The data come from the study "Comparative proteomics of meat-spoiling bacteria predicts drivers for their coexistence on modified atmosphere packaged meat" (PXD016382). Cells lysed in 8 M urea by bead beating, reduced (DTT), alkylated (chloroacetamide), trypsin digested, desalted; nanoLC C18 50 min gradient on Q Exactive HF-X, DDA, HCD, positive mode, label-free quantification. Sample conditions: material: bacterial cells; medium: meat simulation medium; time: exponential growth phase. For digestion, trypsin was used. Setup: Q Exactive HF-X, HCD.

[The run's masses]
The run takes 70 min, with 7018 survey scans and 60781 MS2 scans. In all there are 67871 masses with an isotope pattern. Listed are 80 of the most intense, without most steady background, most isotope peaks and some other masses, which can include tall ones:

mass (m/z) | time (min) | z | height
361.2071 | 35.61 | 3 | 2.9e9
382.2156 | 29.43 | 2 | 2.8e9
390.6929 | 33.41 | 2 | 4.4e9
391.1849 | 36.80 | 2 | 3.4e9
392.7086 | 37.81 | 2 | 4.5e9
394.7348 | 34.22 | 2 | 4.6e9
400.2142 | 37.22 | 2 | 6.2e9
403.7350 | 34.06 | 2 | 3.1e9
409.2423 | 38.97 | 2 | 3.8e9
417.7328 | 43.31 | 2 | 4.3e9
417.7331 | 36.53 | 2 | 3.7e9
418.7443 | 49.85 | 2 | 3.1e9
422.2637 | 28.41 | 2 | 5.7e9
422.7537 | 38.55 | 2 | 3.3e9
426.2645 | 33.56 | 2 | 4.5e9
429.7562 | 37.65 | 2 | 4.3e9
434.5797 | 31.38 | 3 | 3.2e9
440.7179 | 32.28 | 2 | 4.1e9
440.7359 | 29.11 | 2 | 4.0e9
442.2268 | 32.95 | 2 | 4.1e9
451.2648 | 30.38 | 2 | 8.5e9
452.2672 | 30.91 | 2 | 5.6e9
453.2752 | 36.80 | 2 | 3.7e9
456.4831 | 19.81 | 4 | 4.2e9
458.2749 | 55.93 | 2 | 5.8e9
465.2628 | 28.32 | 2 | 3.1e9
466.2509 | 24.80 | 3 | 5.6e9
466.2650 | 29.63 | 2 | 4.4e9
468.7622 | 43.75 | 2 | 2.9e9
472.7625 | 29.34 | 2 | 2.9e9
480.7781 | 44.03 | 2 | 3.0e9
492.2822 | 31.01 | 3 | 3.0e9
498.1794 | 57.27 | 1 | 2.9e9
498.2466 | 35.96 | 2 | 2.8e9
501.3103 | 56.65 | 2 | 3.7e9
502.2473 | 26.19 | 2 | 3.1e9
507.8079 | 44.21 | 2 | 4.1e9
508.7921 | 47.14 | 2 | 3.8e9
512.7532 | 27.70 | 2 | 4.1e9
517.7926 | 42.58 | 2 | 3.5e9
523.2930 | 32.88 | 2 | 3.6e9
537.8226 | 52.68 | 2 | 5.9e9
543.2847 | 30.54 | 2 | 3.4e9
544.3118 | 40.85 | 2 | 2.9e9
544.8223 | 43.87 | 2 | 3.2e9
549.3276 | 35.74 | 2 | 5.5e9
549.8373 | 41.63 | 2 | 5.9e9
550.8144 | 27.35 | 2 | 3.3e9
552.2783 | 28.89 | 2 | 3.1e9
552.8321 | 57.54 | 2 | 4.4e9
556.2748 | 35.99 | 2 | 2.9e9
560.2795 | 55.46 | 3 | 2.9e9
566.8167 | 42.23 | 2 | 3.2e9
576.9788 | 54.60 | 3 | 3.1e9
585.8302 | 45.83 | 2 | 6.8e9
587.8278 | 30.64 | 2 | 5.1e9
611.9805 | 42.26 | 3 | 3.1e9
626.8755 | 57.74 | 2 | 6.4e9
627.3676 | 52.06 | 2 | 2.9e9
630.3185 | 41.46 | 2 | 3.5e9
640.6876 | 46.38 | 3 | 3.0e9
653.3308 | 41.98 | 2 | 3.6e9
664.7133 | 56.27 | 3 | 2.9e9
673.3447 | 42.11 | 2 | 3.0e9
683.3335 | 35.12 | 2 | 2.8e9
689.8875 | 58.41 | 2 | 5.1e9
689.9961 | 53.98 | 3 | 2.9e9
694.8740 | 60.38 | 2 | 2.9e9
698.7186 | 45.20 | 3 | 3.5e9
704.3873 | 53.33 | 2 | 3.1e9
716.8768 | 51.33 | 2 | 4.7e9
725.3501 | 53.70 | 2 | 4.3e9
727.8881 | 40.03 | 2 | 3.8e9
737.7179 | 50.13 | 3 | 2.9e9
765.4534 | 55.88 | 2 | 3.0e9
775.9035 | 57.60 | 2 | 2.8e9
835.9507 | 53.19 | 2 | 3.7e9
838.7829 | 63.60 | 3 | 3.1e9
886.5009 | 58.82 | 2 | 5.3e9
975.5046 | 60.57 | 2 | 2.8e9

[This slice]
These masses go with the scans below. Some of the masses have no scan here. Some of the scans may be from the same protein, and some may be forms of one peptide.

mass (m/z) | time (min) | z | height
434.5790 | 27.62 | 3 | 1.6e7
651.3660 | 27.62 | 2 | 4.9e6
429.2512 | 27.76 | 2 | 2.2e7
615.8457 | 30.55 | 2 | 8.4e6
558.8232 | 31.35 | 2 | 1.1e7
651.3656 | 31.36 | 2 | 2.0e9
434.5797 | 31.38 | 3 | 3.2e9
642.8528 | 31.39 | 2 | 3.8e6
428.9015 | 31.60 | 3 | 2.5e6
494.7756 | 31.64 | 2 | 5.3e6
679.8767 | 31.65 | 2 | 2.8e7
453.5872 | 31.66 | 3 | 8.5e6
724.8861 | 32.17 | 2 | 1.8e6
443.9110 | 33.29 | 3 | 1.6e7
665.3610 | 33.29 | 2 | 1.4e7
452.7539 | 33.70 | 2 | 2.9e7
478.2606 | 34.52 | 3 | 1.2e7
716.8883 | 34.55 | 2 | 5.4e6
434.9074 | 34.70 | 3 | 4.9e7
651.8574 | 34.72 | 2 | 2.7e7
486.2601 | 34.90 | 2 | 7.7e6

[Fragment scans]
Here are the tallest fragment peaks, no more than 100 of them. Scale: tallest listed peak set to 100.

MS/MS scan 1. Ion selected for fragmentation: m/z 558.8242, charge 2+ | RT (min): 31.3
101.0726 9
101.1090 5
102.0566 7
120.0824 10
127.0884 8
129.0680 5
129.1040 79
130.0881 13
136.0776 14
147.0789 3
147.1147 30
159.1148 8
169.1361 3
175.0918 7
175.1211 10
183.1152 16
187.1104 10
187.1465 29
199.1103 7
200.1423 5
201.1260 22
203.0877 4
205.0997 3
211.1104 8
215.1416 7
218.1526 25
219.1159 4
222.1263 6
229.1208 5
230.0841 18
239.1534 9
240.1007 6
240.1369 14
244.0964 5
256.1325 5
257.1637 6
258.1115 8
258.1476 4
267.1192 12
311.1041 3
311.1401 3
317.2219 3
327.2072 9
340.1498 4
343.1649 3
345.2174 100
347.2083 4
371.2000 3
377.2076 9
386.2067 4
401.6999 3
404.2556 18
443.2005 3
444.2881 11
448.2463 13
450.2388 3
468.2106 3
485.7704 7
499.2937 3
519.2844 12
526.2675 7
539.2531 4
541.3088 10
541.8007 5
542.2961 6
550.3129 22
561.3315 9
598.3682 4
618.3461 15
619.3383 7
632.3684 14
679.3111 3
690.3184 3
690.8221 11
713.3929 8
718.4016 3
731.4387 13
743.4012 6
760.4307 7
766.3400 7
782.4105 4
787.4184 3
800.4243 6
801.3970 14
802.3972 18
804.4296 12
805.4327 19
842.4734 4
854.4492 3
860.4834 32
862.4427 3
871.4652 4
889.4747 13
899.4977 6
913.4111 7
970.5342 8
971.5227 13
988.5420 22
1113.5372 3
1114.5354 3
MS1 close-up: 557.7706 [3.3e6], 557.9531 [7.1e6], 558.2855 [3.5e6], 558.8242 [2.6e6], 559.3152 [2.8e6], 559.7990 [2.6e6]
Peak assignments: 147.1147 y1, 218.1526 y2, 317.2219 y3, 404.2556 y4, 519.2844 y5, 731.4387 y7, 860.4834 y8, 988.5420 y9, 257.1637 b2, 386.2067 b3, 499.2937 b4, 598.3682 b5, 713.3929 b6, 800.4243 b7, 899.4977 b8, 970.5342 b9, 485.7704 b9²⁺, 129.1040 y1-H2O, 130.0881 y1-NH3, 200.1423 y2-H2O, 201.1260 y2-NH3, 842.4734 y8-H2O, 971.5227 y9-NH3, 239.1534 b2-H2O, 240.1369 b2-NH3, 782.4105 b7-H2O, 101.1090 a1, 550.3129 prec-NH3²⁺, 258.1476 SVA internal, 371.2000 QEL internal, 101.0726 Imm-Q, 102.0566 Imm-E
Putative peptide: KQELVDSVAK (0.99)

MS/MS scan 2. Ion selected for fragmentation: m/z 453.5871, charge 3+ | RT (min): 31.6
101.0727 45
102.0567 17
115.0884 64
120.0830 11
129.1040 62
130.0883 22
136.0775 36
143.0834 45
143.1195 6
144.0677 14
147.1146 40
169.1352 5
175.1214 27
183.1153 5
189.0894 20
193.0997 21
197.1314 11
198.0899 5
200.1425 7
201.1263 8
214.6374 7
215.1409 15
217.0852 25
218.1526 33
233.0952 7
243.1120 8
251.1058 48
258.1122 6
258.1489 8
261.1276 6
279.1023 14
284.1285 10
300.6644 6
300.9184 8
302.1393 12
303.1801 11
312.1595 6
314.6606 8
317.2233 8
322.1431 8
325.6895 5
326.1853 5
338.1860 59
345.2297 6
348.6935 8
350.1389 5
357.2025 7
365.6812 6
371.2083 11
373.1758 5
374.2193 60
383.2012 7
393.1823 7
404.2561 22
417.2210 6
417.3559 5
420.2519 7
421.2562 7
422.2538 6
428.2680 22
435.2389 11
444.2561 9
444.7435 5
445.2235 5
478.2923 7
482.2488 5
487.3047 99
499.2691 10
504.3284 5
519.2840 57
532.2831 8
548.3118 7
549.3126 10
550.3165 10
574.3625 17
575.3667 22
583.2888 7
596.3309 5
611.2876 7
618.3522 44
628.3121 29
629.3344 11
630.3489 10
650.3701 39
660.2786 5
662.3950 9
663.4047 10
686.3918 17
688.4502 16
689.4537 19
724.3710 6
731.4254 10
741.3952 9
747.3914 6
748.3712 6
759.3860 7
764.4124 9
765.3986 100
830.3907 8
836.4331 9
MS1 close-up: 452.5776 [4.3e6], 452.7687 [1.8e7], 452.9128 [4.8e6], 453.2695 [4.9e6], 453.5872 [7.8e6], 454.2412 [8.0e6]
Relative to scan 1, the neutral mass is about 242.11 Da heavier. Recurring here: that scan's y1, y2, y3, y4 and y5. Shifted by that mass: that scan's b2 to 499.2691 (b4 here), b3 to 628.3121 (b5 here), b4 to 741.3952 (b6 here).
Peak assignments: 147.1146 y1, 218.1526 y2, 317.2233 y3, 404.2561 y4, 519.2840 y5, 618.3522 y6, 243.1120 b2, 371.2083 b3, 499.2691 b4, 628.3121 b5, 314.6606 b5²⁺, 741.3952 b6, 129.1040 y1-H2O, 130.0883 y1-NH3, 200.1425 y2-H2O, 201.1263 y2-NH3, 611.2876 b5-NH3, 724.3710 b6-NH3, 101.0727 a1, 258.1489 SVA internal, 284.1285 VDS-H2O internal, 302.1393 VDS internal, 373.1758 DSVA internal, 102.0567 Imm-E
Putative peptide: (+57.02)-ANKQELVDSVAK (0.70); alternatively something else (0.30)

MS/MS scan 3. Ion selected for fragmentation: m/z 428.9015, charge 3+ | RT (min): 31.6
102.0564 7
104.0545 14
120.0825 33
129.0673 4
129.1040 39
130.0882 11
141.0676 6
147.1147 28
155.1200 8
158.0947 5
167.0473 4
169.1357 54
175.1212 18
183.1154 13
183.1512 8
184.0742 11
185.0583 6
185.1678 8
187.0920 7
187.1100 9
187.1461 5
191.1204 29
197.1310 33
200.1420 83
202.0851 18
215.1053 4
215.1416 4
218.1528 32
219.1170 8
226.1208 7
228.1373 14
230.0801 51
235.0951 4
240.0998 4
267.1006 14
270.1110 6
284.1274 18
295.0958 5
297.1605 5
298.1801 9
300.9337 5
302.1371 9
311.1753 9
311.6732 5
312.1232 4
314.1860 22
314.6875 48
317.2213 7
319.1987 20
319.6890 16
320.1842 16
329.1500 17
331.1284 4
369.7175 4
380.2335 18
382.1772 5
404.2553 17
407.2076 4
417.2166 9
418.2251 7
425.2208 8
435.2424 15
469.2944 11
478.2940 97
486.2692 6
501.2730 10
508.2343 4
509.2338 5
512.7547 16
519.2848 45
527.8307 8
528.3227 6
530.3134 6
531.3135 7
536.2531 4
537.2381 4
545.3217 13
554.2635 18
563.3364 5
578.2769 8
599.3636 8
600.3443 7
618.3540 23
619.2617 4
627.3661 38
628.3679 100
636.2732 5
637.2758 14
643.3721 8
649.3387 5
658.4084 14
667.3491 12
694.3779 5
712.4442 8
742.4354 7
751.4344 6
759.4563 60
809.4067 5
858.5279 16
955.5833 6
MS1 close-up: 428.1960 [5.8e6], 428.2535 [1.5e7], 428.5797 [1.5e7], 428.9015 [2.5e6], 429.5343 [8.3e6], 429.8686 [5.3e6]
Against scan 1, the neutral mass is about 168.05 Da heavier. Recurring here: that scan's y1, y2, y3, y4 and y5. Moved by the same mass: that scan's b2 to 425.2208 (b4 here), b3 to 554.2635 (b5 here), b4 to 667.3491 (b6 here).
Peak assignments: 147.1147 y1, 218.1528 y2, 317.2213 y3, 404.2553 y4, 519.2848 y5, 618.3540 y6, 314.1860 b3, 425.2208 b4, 554.2635 b5, 667.3491 b6, 129.1040 y1-H2O, 130.0882 y1-NH3, 200.1420 y2-H2O, 501.2730 y5-H2O, 600.3443 y6-H2O, 297.1605 b3-NH3, 407.2076 b4-H2O, 536.2531 b5-H2O, 537.2381 b5-NH3, 649.3387 b6-H2O, 158.0947 a2, 102.0564 Imm-E
Putative peptide: ANKQ(-17.03)ELVDSVAK (0.55); alternatively AN(-17.03)KQELVDSVAK (0.20); alternatively something else (0.25)
These differ only in where the modification sits.

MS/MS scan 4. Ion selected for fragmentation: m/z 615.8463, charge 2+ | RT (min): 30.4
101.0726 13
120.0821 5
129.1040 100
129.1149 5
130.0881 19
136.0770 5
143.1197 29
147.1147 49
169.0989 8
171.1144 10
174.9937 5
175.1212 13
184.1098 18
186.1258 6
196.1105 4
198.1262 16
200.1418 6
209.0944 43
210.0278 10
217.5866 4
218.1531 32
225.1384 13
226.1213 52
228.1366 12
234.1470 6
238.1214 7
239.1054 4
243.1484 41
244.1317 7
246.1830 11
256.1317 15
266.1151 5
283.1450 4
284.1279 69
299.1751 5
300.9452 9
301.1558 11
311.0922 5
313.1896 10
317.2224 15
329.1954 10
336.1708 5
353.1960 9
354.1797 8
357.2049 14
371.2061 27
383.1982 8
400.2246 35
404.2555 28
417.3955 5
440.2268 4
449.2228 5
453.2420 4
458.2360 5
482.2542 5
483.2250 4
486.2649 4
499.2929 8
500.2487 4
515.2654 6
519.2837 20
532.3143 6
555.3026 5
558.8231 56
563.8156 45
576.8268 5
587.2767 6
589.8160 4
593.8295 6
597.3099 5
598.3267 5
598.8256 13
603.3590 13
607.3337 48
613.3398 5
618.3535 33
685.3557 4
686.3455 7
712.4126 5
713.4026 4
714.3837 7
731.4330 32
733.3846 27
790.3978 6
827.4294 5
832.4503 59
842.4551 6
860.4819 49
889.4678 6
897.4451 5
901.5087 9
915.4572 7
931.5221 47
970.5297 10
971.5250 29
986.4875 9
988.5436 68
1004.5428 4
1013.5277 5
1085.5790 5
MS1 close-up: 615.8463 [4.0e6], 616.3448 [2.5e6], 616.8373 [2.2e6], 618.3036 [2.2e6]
Compared with scan 1, this peptide measures about 114.04 Da heavier. Recurring here: scan 1's y1, y2, y3, y4, y5, y7, y8 and y9. Moved by the same mass: scan 1's b2 to 371.2061 (b3 here), b3 to 500.2487 (b4 here), b4 to 613.3398 (b5 here), b5 to 712.4126 (b6 here), b6 to 827.4294 (b7 here).
Peak assignments: 147.1147 y1, 218.1531 y2, 317.2224 y3, 404.2555 y4, 519.2837 y5, 618.3535 y6, 731.4330 y7, 860.4819 y8, 988.5436 y9, 558.8231 y10²⁺, 243.1484 b2, 371.2061 b3, 500.2487 b4, 613.3398 b5, 712.4126 b6, 827.4294 b7, 129.1040 y1-H2O, 130.0881 y1-NH3, 200.1418 y2-H2O, 970.5297 y9-H2O, 971.5250 y9-NH3, 486.2649 y9-NH3²⁺, 225.1384 b2-H2O, 226.1213 b2-NH3, 353.1960 b3-H2O, 354.1797 b3-NH3, 483.2250 b4-NH3, 897.4451 b8-NH3, 449.2228 b8-NH3²⁺, 607.3337 prec-NH3²⁺, 143.1197 VA-CO internal, 171.1144 VA internal, 499.2929 KQEL internal, 101.0726 Imm-Q
Putative peptide: NKQELVDSVAK (0.99)

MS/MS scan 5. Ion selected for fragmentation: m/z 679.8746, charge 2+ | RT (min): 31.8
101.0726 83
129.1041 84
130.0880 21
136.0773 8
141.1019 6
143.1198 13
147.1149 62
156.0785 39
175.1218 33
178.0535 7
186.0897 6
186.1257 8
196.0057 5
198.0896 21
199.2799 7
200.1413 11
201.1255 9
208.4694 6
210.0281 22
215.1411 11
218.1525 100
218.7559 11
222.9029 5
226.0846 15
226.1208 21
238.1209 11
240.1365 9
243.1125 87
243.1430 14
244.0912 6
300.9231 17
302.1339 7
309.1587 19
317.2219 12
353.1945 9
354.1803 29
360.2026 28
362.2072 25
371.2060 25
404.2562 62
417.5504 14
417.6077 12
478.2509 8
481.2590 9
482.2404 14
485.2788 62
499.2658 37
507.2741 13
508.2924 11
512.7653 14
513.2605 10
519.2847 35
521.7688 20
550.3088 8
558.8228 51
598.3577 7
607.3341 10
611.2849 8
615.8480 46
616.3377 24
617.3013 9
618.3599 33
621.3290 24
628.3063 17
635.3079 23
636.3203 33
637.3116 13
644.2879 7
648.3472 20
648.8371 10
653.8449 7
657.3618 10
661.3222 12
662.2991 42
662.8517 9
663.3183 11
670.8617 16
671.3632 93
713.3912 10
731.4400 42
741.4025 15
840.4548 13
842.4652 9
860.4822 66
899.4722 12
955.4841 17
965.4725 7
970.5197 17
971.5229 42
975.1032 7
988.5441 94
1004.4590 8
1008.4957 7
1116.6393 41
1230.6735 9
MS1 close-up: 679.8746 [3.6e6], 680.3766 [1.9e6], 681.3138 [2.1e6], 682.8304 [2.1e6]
Relative to scan 4, this peptide measures about 128.06 Da heavier. Recurring here: scan 4's y3, y4, y5, y6, y7, y8, y9 and y10²⁺. Moved by the same mass: that scan's b2 to 371.2060 (b3 here), b3 to 499.2658 (b4 here), b4 to 628.3063 (b5 here), b5 to 741.4025 (b6 here), b6 to 840.4548 (b7 here).
Peak assignments: 147.1149 y1, 218.1525 y2, 317.2219 y3, 404.2562 y4, 519.2847 y5, 618.3599 y6, 731.4400 y7, 860.4822 y8, 988.5441 y9, 1116.6393 y10, 558.8228 y10²⁺, 1230.6735 y11, 615.8480 y11²⁺, 243.1125 b2, 371.2060 b3, 499.2658 b4, 628.3063 b5, 741.4025 b6, 840.4548 b7, 955.4841 b8, 478.2509 b8²⁺, 521.7688 b9²⁺, 129.1041 y1-H2O, 130.0880 y1-NH3, 200.1413 y2-H2O, 201.1255 y2-NH3, 842.4652 y8-H2O, 970.5197 y9-H2O, 971.5229 y9-NH3, 550.3088 y10-NH3²⁺, 607.3341 y11-NH3²⁺, 226.0846 b2-NH3, 353.1945 b3-H2O, 354.1803 b3-NH3, 481.2590 b4-H2O, 482.2404 b4-NH3, 611.2849 b5-NH3, 512.7653 b9-H2O²⁺, 513.2605 b9-NH3²⁺, 101.0726 a1, 670.8617 prec-H2O²⁺, 671.3632 prec-NH3²⁺
Putative peptide: (+57.02)-ANKQELVDSVAK (0.90)

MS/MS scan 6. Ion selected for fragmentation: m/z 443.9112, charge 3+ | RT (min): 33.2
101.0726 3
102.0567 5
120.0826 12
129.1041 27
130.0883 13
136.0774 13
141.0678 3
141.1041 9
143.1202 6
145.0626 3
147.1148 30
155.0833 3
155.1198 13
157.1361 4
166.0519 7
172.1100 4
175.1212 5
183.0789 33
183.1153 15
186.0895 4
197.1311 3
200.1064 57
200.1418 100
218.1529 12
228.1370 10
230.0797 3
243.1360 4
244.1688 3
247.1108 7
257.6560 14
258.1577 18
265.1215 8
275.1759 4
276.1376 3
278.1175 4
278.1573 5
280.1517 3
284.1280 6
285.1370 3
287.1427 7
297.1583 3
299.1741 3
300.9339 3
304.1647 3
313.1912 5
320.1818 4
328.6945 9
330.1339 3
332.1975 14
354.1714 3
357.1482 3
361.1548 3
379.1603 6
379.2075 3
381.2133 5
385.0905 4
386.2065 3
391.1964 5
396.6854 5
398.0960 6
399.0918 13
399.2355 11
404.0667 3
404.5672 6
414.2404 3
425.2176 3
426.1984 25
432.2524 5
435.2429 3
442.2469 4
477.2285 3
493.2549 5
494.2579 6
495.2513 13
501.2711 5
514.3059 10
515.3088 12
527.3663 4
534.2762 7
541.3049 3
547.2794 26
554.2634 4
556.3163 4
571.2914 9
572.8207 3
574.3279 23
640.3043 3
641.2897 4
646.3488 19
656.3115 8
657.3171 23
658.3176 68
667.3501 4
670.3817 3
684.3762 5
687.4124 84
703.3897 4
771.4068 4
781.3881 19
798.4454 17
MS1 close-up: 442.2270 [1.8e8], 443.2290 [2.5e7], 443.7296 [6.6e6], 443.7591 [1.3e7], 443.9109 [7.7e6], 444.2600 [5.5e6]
Peak assignments: 147.1148 y1, 218.1529 y2, 432.2524 y4, 547.2794 y5, 646.3488 y6, 572.8207 y10²⁺, 186.0895 b2, 442.2469 b4, 571.2914 b5, 684.3762 b6, 129.1041 y1-H2O, 130.0883 y1-NH3, 200.1418 y2-H2O, 414.2404 y4-H2O, 297.1583 b3-NH3, 425.2176 b4-NH3, 554.2634 b5-NH3, 667.3501 b6-NH3, 101.0726 Imm-Q, 102.0567 Imm-E
Putative peptide: ANKQELVDS(+27.99)VAK (0.40); alternatively something else (0.60)

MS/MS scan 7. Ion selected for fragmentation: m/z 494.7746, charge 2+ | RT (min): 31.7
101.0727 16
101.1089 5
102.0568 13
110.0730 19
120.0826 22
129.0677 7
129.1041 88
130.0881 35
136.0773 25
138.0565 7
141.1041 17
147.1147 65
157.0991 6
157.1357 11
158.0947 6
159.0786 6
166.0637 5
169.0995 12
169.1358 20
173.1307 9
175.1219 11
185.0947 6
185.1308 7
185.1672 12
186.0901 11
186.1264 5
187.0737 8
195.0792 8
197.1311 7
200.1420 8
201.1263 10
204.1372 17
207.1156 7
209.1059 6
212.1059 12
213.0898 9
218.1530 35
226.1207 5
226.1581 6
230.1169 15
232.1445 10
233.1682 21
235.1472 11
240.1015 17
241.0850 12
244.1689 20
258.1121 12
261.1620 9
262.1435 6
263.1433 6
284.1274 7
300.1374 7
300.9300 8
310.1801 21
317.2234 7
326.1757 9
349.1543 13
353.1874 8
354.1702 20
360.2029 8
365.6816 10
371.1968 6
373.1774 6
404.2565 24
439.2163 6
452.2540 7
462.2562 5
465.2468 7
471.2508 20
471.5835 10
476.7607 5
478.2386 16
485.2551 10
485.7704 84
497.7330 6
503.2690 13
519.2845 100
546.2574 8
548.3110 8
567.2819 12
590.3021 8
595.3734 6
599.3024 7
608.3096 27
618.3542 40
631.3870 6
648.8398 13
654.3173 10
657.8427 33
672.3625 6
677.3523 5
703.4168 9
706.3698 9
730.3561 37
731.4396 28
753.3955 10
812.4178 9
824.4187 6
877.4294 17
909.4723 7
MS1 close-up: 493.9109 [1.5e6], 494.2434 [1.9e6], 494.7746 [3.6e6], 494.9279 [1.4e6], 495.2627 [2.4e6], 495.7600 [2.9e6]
Against scan 1, the neutral mass is about 128.10 Da lighter. Recurring here: scan 1's y1, y2, y3, y4, y5 and y7. Shifted by that mass: that scan's b3 to 258.1121 (b2 here), b4 to 371.1968 (b3 here).
Peak assignments: 147.1147 y1, 218.1530 y2, 317.2234 y3, 404.2565 y4, 519.2845 y5, 618.3542 y6, 731.4396 y7, 258.1121 b2, 371.1968 b3, 129.1041 y1-H2O, 130.0881 y1-NH3, 200.1420 y2-H2O, 201.1263 y2-NH3, 240.1015 b2-H2O, 241.0850 b2-NH3, 353.1874 b3-H2O, 354.1702 b3-NH3, 452.2540 b4-H2O, 567.2819 b5-H2O, 654.3173 b6-H2O, 753.3955 b7-H2O, 824.4187 b8-H2O, 101.0727 a1, 230.1169 a2, 485.7704 prec-H2O²⁺, 373.1774 DSVA internal, 101.1089 Imm-K, 102.0568 Imm-E
Putative peptide: QELVDSVAK (0.99)

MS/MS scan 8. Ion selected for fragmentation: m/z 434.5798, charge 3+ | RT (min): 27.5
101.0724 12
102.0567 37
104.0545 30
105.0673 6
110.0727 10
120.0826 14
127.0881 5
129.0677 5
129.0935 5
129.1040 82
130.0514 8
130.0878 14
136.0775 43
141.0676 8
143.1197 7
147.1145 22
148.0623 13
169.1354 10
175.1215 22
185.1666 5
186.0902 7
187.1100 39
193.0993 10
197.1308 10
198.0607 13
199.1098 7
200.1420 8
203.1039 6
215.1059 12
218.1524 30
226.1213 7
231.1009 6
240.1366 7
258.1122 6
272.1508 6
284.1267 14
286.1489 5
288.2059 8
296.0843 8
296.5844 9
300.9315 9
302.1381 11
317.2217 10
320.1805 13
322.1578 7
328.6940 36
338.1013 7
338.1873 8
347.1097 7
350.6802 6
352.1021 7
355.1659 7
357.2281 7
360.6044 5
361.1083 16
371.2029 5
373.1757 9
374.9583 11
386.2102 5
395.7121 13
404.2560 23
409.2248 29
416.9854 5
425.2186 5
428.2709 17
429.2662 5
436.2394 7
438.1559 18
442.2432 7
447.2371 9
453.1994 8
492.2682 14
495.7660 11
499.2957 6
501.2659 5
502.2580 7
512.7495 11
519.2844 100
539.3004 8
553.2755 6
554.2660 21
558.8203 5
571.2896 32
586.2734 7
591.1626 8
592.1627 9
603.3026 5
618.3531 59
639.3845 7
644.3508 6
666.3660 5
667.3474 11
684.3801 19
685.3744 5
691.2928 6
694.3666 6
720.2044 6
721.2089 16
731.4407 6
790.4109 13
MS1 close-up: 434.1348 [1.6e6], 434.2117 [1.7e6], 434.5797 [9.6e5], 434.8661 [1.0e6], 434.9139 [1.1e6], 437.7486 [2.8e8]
Against scan 5, this peptide measures about 57.02 Da lighter. Recurring here: that scan's y1, y2, y3, y4, y5, y6, y7 and y10²⁺. Moved by the same mass: that scan's b2 to 186.0902, b4 to 442.2432, b5 to 571.2896, b6 to 684.3801.
Peak assignments: 147.1145 y1, 218.1524 y2, 317.2217 y3, 404.2560 y4, 519.2844 y5, 618.3531 y6, 731.4407 y7, 558.8203 y10²⁺, 186.0902 b2, 442.2432 b4, 571.2896 b5, 286.1489 b5²⁺, 684.3801 b6, 129.1040 y1-H2O, 130.0878 y1-NH3, 200.1420 y2-H2O, 502.2580 y5-NH3, 425.2186 b4-NH3, 553.2755 b5-H2O, 554.2660 b5-NH3, 666.3660 b6-H2O, 667.3474 b6-NH3, 284.1267 VDS-H2O internal, 302.1381 VDS internal, 373.1757 DSVA internal, 386.2102 KQE internal, 499.2957 KQEL internal, 101.0724 Imm-Q, 102.0567 Imm-E
Putative peptide: ANKQELVDSVAK (0.99)

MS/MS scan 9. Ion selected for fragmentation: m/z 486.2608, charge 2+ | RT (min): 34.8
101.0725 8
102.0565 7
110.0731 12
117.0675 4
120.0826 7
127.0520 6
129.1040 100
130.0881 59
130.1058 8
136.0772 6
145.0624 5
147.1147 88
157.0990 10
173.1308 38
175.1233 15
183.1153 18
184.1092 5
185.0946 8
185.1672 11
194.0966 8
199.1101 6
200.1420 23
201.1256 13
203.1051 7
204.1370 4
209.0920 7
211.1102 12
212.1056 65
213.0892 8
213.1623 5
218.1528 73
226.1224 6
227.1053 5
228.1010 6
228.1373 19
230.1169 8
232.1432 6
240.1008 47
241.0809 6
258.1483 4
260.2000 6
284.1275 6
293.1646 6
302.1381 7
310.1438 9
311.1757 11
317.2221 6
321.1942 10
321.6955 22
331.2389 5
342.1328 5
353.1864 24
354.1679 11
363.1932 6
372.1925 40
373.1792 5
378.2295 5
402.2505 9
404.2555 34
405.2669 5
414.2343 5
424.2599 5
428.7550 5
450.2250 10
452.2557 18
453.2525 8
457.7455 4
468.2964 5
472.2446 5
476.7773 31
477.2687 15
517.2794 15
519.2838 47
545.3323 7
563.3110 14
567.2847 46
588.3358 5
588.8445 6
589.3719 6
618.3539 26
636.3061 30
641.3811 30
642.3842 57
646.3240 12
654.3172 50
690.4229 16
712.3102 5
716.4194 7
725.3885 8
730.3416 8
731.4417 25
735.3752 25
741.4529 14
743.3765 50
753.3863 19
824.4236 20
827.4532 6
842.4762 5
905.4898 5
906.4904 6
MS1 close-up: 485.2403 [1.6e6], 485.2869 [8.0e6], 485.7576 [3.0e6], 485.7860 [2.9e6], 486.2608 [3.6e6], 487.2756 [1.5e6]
Against scan 7, the neutral mass is about 17.03 Da lighter. Recurring here: that scan's y1, y2, y3, y4, y5, y6 and y7. Moved by the same mass: that scan's b3 to 354.1679.
Peak assignments: 147.1147 y1, 218.1528 y2, 317.2221 y3, 404.2555 y4, 519.2838 y5, 618.3539 y6, 731.4417 y7, 354.1679 b3, 129.1040 y1-H2O, 130.0881 y1-NH3, 200.1420 y2-H2O, 201.1256 y2-NH3, 842.4762 y8-H2O, 213.0892 a2, 258.1483 SVA internal, 284.1275 VDS-H2O internal, 302.1381 VDS internal, 373.1792 DSVA internal, 101.0725 Imm-Q, 102.0565 Imm-E, 130.1058 y1-H2O isotope
Putative peptide: (-17.03)-QELVDSVAK (0.99)

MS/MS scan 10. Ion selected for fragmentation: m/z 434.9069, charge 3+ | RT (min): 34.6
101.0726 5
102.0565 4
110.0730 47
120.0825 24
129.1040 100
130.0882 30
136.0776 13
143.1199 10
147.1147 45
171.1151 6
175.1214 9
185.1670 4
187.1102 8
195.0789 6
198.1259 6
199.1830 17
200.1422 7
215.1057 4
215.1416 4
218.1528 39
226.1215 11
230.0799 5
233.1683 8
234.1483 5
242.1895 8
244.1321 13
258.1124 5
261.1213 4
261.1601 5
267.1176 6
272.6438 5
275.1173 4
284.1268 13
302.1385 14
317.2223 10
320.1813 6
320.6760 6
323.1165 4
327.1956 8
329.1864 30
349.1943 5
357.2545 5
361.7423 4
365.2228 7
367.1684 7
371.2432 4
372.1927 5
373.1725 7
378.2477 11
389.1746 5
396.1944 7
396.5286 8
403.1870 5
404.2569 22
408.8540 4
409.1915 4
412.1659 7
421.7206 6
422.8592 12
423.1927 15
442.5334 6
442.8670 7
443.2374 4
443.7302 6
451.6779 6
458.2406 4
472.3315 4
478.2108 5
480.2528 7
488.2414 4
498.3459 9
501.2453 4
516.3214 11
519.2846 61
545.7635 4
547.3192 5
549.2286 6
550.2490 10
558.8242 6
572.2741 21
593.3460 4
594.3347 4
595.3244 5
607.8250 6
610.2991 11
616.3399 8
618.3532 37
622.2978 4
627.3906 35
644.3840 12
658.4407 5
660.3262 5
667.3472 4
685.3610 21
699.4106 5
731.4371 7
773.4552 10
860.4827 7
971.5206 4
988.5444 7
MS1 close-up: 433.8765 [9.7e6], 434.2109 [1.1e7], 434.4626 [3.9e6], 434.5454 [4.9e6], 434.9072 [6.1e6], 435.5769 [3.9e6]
Compared with scan 8, the neutral mass is about 0.98 Da heavier. Recurring here: that scan's y1, y2, y3, y4, y5, y6, y7 and y10²⁺. Moved by the same mass: scan 8's b5 to 572.2741, b6 to 685.3610.
Peak assignments: 147.1147 y1, 218.1528 y2, 317.2223 y3, 404.2569 y4, 519.2846 y5, 618.3532 y6, 731.4371 y7, 860.4827 y8, 988.5444 y9, 558.8242 y10²⁺, 616.3399 y11²⁺, 572.2741 b5, 685.3610 b6, 129.1040 y1-H2O, 130.0882 y1-NH3, 200.1422 y2-H2O, 971.5206 y9-NH3, 607.8250 y11-NH3²⁺, 667.3472 b6-H2O, 284.1268 VDS-H2O internal, 302.1385 VDS internal, 372.1927 N(+0.98)KQ internal, 101.0726 Imm-Q, 102.0565 Imm-E
Putative peptide: AN(+0.98)KQELVDSVAK (0.99)

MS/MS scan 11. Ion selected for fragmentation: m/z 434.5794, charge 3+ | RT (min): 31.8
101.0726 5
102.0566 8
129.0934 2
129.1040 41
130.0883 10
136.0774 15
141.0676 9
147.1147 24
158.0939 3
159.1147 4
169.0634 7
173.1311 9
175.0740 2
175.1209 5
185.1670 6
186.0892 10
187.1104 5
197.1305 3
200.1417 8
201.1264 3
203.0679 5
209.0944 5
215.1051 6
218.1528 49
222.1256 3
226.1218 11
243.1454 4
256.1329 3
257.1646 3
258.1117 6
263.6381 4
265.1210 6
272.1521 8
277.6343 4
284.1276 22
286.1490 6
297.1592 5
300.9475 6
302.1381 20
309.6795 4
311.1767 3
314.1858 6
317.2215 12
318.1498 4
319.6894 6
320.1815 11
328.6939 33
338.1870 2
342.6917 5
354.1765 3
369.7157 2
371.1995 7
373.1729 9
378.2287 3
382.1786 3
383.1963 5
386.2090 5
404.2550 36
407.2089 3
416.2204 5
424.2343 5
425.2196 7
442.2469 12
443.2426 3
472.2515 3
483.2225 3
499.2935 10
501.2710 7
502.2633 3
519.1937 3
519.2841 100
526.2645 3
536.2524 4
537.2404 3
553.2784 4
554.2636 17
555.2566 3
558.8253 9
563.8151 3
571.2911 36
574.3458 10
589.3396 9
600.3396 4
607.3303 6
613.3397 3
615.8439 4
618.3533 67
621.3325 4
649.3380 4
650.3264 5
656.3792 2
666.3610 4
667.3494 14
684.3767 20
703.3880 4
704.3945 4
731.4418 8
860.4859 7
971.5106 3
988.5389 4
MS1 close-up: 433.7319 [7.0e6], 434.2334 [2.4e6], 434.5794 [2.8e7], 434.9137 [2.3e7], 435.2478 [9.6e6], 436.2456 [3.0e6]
Same precursor as scan 8, but 4 min later. Shared peaks include that scan's y1, y2, y3, y4, y5, y6, y7 and y10²⁺.
Peak assignments: 147.1147 y1, 218.1528 y2, 317.2215 y3, 159.1147 y3²⁺, 404.2550 y4, 519.2841 y5, 618.3533 y6, 309.6795 y6²⁺, 731.4418 y7, 860.4859 y8, 988.5389 y9, 558.8253 y10²⁺, 615.8439 y11²⁺, 186.0892 b2, 314.1858 b3, 442.2469 b4, 571.2911 b5, 286.1490 b5²⁺, 684.3767 b6, 342.6917 b6²⁺, 129.1040 y1-H2O, 130.0883 y1-NH3, 200.1417 y2-H2O, 201.1264 y2-NH3, 501.2710 y5-H2O, 600.3396 y6-H2O, 971.5106 y9-NH3, 607.3303 y11-NH3²⁺, 169.0634 b2-NH3, 297.1592 b3-NH3, 424.2343 b4-H2O, 425.2196 b4-NH3, 553.2784 b5-H2O, 554.2636 b5-NH3, 277.6343 b5-NH3²⁺, 666.3610 b6-H2O, 667.3494 b6-NH3, 158.0939 a2, 656.3792 a6, 175.0740 DS-CO internal, 187.1104 SV internal, 203.0679 DS internal, 215.1051 VD internal, 257.1646 KQ internal, 258.1117 QE internal, 284.1276 VDS-H2O internal, 302.1381 VDS internal, 371.1995 QEL internal, 386.2090 KQE internal, 499.2935 KQEL internal, 101.0726 Imm-Q, 102.0566 Imm-E
Putative peptide: ANKQELVDSVAK (0.99)

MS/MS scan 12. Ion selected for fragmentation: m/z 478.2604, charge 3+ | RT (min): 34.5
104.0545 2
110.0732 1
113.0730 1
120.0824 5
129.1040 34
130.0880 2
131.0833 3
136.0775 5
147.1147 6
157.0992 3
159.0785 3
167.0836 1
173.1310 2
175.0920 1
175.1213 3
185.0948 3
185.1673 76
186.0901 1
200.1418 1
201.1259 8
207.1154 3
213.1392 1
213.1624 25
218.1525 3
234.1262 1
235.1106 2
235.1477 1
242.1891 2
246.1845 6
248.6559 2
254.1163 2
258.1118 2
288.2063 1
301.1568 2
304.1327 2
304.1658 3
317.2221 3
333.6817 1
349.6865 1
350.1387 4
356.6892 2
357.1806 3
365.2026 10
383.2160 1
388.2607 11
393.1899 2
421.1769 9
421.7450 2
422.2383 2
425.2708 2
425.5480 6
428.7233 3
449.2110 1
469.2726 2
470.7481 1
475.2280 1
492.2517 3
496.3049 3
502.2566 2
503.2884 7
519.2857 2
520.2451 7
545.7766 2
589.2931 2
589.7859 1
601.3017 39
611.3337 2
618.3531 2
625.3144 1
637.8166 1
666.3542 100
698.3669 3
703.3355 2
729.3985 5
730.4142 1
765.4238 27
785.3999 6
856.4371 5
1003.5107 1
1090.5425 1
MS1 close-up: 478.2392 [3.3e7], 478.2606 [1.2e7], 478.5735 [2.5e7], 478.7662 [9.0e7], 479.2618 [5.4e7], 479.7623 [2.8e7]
Relative to scan 8, this peptide measures about 131.04 Da heavier. Recurring here: that scan's y1, y2, y3, y5 and y6.
Peak assignments: 147.1147 y1, 218.1525 y2, 317.2221 y3, 519.2857 y5, 618.3531 y6, 129.1040 y1-H2O, 130.0880 y1-NH3, 200.1418 y2-H2O, 201.1259 y2-NH3, 502.2566 y5-NH3, 175.0920 a2, 104.0545 Imm-M
Putative peptide: MANKQELVDSVAK (0.90)
Looks chimeric with: ASPSSFASSDAHLR, 3+, precursor 478.24. Ions: 159.0785 b2, 175.1213 y1, 288.2063 y2, 496.3049 y4, 611.3337 y5, 698.3669 y6, 785.3999 y7, 856.4371 y8, 1003.5107 y9, 1090.5425 y10

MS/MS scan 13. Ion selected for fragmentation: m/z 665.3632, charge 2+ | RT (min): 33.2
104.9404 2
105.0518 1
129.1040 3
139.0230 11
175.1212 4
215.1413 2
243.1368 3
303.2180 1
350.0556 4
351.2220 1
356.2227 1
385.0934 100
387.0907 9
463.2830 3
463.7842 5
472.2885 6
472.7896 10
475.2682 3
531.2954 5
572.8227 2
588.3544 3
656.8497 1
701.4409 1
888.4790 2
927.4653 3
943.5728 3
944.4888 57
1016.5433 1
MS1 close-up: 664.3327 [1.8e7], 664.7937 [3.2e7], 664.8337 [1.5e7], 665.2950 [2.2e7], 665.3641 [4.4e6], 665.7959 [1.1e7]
Peak assignments: 888.4790 y8, 1016.5433 y9, 572.8227 y10²⁺, 656.8497 prec-NH3²⁺
Putative peptide: ANKQELVDS(+27.99)VAK (0.25); alternatively ANKQELVDSVAK(+27.99) (0.10); alternatively something else (0.65)
These differ only in where the modification sits.

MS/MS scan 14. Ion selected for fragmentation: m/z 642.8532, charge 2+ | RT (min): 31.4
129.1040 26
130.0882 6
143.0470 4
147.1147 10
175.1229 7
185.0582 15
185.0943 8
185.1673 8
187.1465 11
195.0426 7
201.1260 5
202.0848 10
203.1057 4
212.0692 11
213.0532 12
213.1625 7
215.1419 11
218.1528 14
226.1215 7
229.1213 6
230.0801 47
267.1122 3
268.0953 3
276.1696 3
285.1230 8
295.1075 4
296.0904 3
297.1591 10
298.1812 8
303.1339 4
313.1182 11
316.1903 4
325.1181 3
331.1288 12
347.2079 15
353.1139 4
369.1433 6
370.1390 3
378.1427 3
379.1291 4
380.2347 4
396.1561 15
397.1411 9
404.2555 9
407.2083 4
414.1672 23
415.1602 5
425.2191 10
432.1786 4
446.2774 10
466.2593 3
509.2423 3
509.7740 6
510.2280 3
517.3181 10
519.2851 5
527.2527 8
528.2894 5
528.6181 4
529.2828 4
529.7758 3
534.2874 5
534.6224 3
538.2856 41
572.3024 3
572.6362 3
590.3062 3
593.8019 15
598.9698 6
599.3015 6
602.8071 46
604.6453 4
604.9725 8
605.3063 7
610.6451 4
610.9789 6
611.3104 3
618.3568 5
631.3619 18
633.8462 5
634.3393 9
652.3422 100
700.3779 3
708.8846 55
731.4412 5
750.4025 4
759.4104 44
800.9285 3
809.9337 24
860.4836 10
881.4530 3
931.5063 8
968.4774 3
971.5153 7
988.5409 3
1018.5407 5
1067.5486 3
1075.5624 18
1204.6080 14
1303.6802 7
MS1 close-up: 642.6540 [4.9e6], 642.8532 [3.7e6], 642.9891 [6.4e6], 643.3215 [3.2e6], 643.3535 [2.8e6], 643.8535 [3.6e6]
Peak assignments: 147.1147 y1, 218.1528 y2, 404.2555 y4, 519.2851 y5, 618.3568 y6, 731.4412 y7, 860.4836 y8, 988.5409 y9, 297.1591 b3, 425.2191 b4, 881.4530 b8, 968.4774 b9, 1067.5486 b10, 129.1040 y1-H2O, 130.0882 y1-NH3, 201.1260 y2-NH3, 971.5153 y9-NH3, 407.2083 b4-H2O, 633.8462 prec-H2O²⁺, 634.3393 prec-NH3²⁺
Putative peptide: AN(-17.03)KQELVDSVAK (0.35); alternatively something else (0.65)

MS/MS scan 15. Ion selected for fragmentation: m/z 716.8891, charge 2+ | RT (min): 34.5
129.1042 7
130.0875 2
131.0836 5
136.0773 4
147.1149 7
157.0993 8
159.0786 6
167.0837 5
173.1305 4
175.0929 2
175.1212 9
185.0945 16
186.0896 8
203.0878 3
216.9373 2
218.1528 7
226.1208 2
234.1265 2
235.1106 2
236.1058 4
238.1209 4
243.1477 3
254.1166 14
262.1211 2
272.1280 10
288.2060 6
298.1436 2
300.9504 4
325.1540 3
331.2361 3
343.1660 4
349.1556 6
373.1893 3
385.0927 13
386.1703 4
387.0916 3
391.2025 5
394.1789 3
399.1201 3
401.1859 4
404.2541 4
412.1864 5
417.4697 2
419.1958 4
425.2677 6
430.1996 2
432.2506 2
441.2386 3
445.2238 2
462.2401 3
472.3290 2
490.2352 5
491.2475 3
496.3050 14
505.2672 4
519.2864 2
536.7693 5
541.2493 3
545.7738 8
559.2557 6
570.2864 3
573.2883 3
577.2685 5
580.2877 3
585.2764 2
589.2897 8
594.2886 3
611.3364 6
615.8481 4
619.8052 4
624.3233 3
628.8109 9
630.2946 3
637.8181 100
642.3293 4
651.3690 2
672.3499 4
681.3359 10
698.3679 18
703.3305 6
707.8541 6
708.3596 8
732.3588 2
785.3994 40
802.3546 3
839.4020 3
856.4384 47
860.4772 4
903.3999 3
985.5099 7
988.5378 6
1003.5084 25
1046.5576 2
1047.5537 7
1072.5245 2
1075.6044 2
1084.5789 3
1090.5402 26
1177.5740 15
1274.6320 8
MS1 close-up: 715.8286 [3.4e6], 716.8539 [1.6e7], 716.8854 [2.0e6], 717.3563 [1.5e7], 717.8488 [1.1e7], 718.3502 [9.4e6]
The same neutral mass as scan 12, at another charge and at about the same time. Recurring here: scan 12's y1, y2 and y5.
Peak assignments: 147.1149 y1, 218.1528 y2, 404.2541 y4, 519.2864 y5, 860.4772 y8, 988.5378 y9, 615.8481 y11²⁺, 651.3690 y12²⁺, 203.0878 b2, 445.2238 b4, 573.2883 b5, 129.1042 y1-H2O, 130.0875 y1-NH3, 175.0929 a2, 708.3596 prec-NH3²⁺
Putative peptide: MANKQELVDSVAK (0.90)
Looks chimeric with: ASPSSFASSDAHLR, 2+, precursor 716.86. Ions: 159.0786 b2, 175.1212 y1, 288.2060 y2, 343.1660 b4, 425.2677 y3, 430.1996 b5, 496.3050 y4, 577.2685 b6, 611.3364 y5, 698.3679 y6, 785.3994 y7, 856.4384 y8, 1003.5084 y9, 1090.5402 y10, 1177.5740 y11, 1274.6320 y12

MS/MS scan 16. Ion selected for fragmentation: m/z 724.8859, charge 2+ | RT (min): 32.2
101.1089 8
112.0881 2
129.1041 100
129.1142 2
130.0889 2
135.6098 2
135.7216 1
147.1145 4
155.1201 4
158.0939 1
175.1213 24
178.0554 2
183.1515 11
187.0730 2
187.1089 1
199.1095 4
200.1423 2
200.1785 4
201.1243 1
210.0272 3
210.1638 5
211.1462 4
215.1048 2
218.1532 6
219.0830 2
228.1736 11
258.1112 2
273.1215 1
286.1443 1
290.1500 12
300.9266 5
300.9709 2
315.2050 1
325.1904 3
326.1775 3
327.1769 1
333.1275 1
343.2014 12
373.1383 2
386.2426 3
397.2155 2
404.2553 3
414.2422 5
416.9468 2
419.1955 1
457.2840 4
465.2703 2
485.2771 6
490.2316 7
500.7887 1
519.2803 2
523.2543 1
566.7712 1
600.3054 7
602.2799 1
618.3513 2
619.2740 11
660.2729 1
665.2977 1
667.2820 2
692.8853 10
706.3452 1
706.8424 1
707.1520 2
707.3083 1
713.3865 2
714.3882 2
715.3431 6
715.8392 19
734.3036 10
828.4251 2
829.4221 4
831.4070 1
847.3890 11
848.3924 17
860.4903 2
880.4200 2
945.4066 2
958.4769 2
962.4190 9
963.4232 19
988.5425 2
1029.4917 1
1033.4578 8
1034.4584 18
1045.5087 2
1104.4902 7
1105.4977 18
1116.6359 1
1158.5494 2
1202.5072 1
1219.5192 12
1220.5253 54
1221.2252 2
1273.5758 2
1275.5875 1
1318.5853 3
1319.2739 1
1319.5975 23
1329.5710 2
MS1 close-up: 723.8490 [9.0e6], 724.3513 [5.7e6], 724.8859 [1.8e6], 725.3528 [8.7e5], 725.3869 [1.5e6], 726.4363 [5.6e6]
Against scan 15, this peptide measures about 15.99 Da heavier. Recurring here: that scan's y1, y2, y4, y5, y8 and y9. Shifted by that mass: scan 15's b2 to 219.0830.
Peak assignments: 147.1145 y1, 218.1532 y2, 404.2553 y4, 519.2803 y5, 618.3513 y6, 860.4903 y8, 988.5425 y9, 1116.6359 y10, 219.0830 b2, 333.1275 b3, 831.4070 b7, 1045.5087 b9, 523.2543 b9²⁺, 566.7712 b10²⁺, 129.1041 y1-H2O, 130.0889 y1-NH3, 200.1423 y2-H2O, 201.1243 y2-NH3, 386.2426 y4-H2O, 692.8853 prec-CH4SO²⁺, 101.1089 Imm-K
Putative peptide: M(+15.99)ANKQELVDSVAK (0.90)
Looks chimeric with: KVDAADIDEAEDR, 2+, precursor 723.85. Ions: 175.1213 y1, 228.1736 b2, 290.1500 y2, 343.2014 b3, 414.2422 b4, 419.1955 y3, 485.2771 b5, 490.2316 y4, 600.3054 b6, 619.2740 y5, 713.3865 b7, 734.3036 y6, 847.3890 y7, 962.4190 y8, 1033.4578 y9, 1104.4902 y10, 1219.5192 y11, 1318.5853 y12

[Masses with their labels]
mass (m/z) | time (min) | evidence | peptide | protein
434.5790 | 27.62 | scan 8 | ANKQELVDSVAK | DNA-binding protein HU (A0AB35G0M5)
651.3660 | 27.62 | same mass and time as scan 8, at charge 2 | ANKQELVDSVAK | DNA-binding protein HU (A0AB35G0M5)
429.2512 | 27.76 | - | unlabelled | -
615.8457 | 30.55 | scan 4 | NKQELVDSVAK | DNA-binding protein HU (A0AB35G0M5)
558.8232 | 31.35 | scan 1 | KQELVDSVAK | DNA-binding protein HU (A0AB35G0M5)
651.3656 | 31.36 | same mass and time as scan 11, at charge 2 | ANKQELVDSVAK | DNA-binding protein HU (A0AB35G0M5)
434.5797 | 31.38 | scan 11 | ANKQELVDSVAK | DNA-binding protein HU (A0AB35G0M5)
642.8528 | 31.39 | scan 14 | AN(-17.03)KQELVDSVAK (only a guess) | DNA-binding protein HU (A0AB35G0M5), if the peptide is right
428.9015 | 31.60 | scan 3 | ANKQ(-17.03)ELVDSVAK (uncertain) | DNA-binding protein HU (A0AB35G0M5), if the peptide is right
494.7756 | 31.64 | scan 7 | QELVDSVAK | DNA-binding protein HU (A0AB35G0M5)
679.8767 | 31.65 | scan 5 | (+57.02)-ANKQELVDSVAK | DNA-binding protein HU (A0AB35G0M5)
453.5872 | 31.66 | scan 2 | (+57.02)-ANKQELVDSVAK (uncertain) | DNA-binding protein HU (A0AB35G0M5), if the peptide is right
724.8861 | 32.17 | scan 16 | M(+15.99)ANKQELVDSVAK | DNA-binding protein HU (A0AB35G0M5)
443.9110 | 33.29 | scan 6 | ANKQELVDS(+27.99)VAK (only a guess) | DNA-binding protein HU (A0AB35G0M5), if the peptide is right
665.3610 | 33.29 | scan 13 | ANKQELVDS(+27.99)VAK (only a guess) | DNA-binding protein HU (A0AB35G0M5), if the peptide is right
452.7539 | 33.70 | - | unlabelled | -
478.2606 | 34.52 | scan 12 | MANKQELVDSVAK | DNA-binding protein HU (A0AB35G0M5)
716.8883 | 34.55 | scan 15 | MANKQELVDSVAK | DNA-binding protein HU (A0AB35G0M5)
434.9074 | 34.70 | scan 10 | AN(+0.98)KQELVDSVAK | DNA-binding protein HU (A0AB35G0M5)
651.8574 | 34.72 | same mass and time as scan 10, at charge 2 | AN(+0.98)KQELVDSVAK | DNA-binding protein HU (A0AB35G0M5)
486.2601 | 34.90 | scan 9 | (-17.03)-QELVDSVAK | DNA-binding protein HU (A0AB35G0M5)

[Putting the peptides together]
- Scans 1, 4, 5, 7, 8, 9, 10, 11, 12, 15 and 16: 5 peptides of DNA-binding protein HU (KII88_07705, A0AB35G0M5). These scans cover residues 1-13 of its 91 residues. Scans 2, 3, 6, 13 and 14 may belong here too.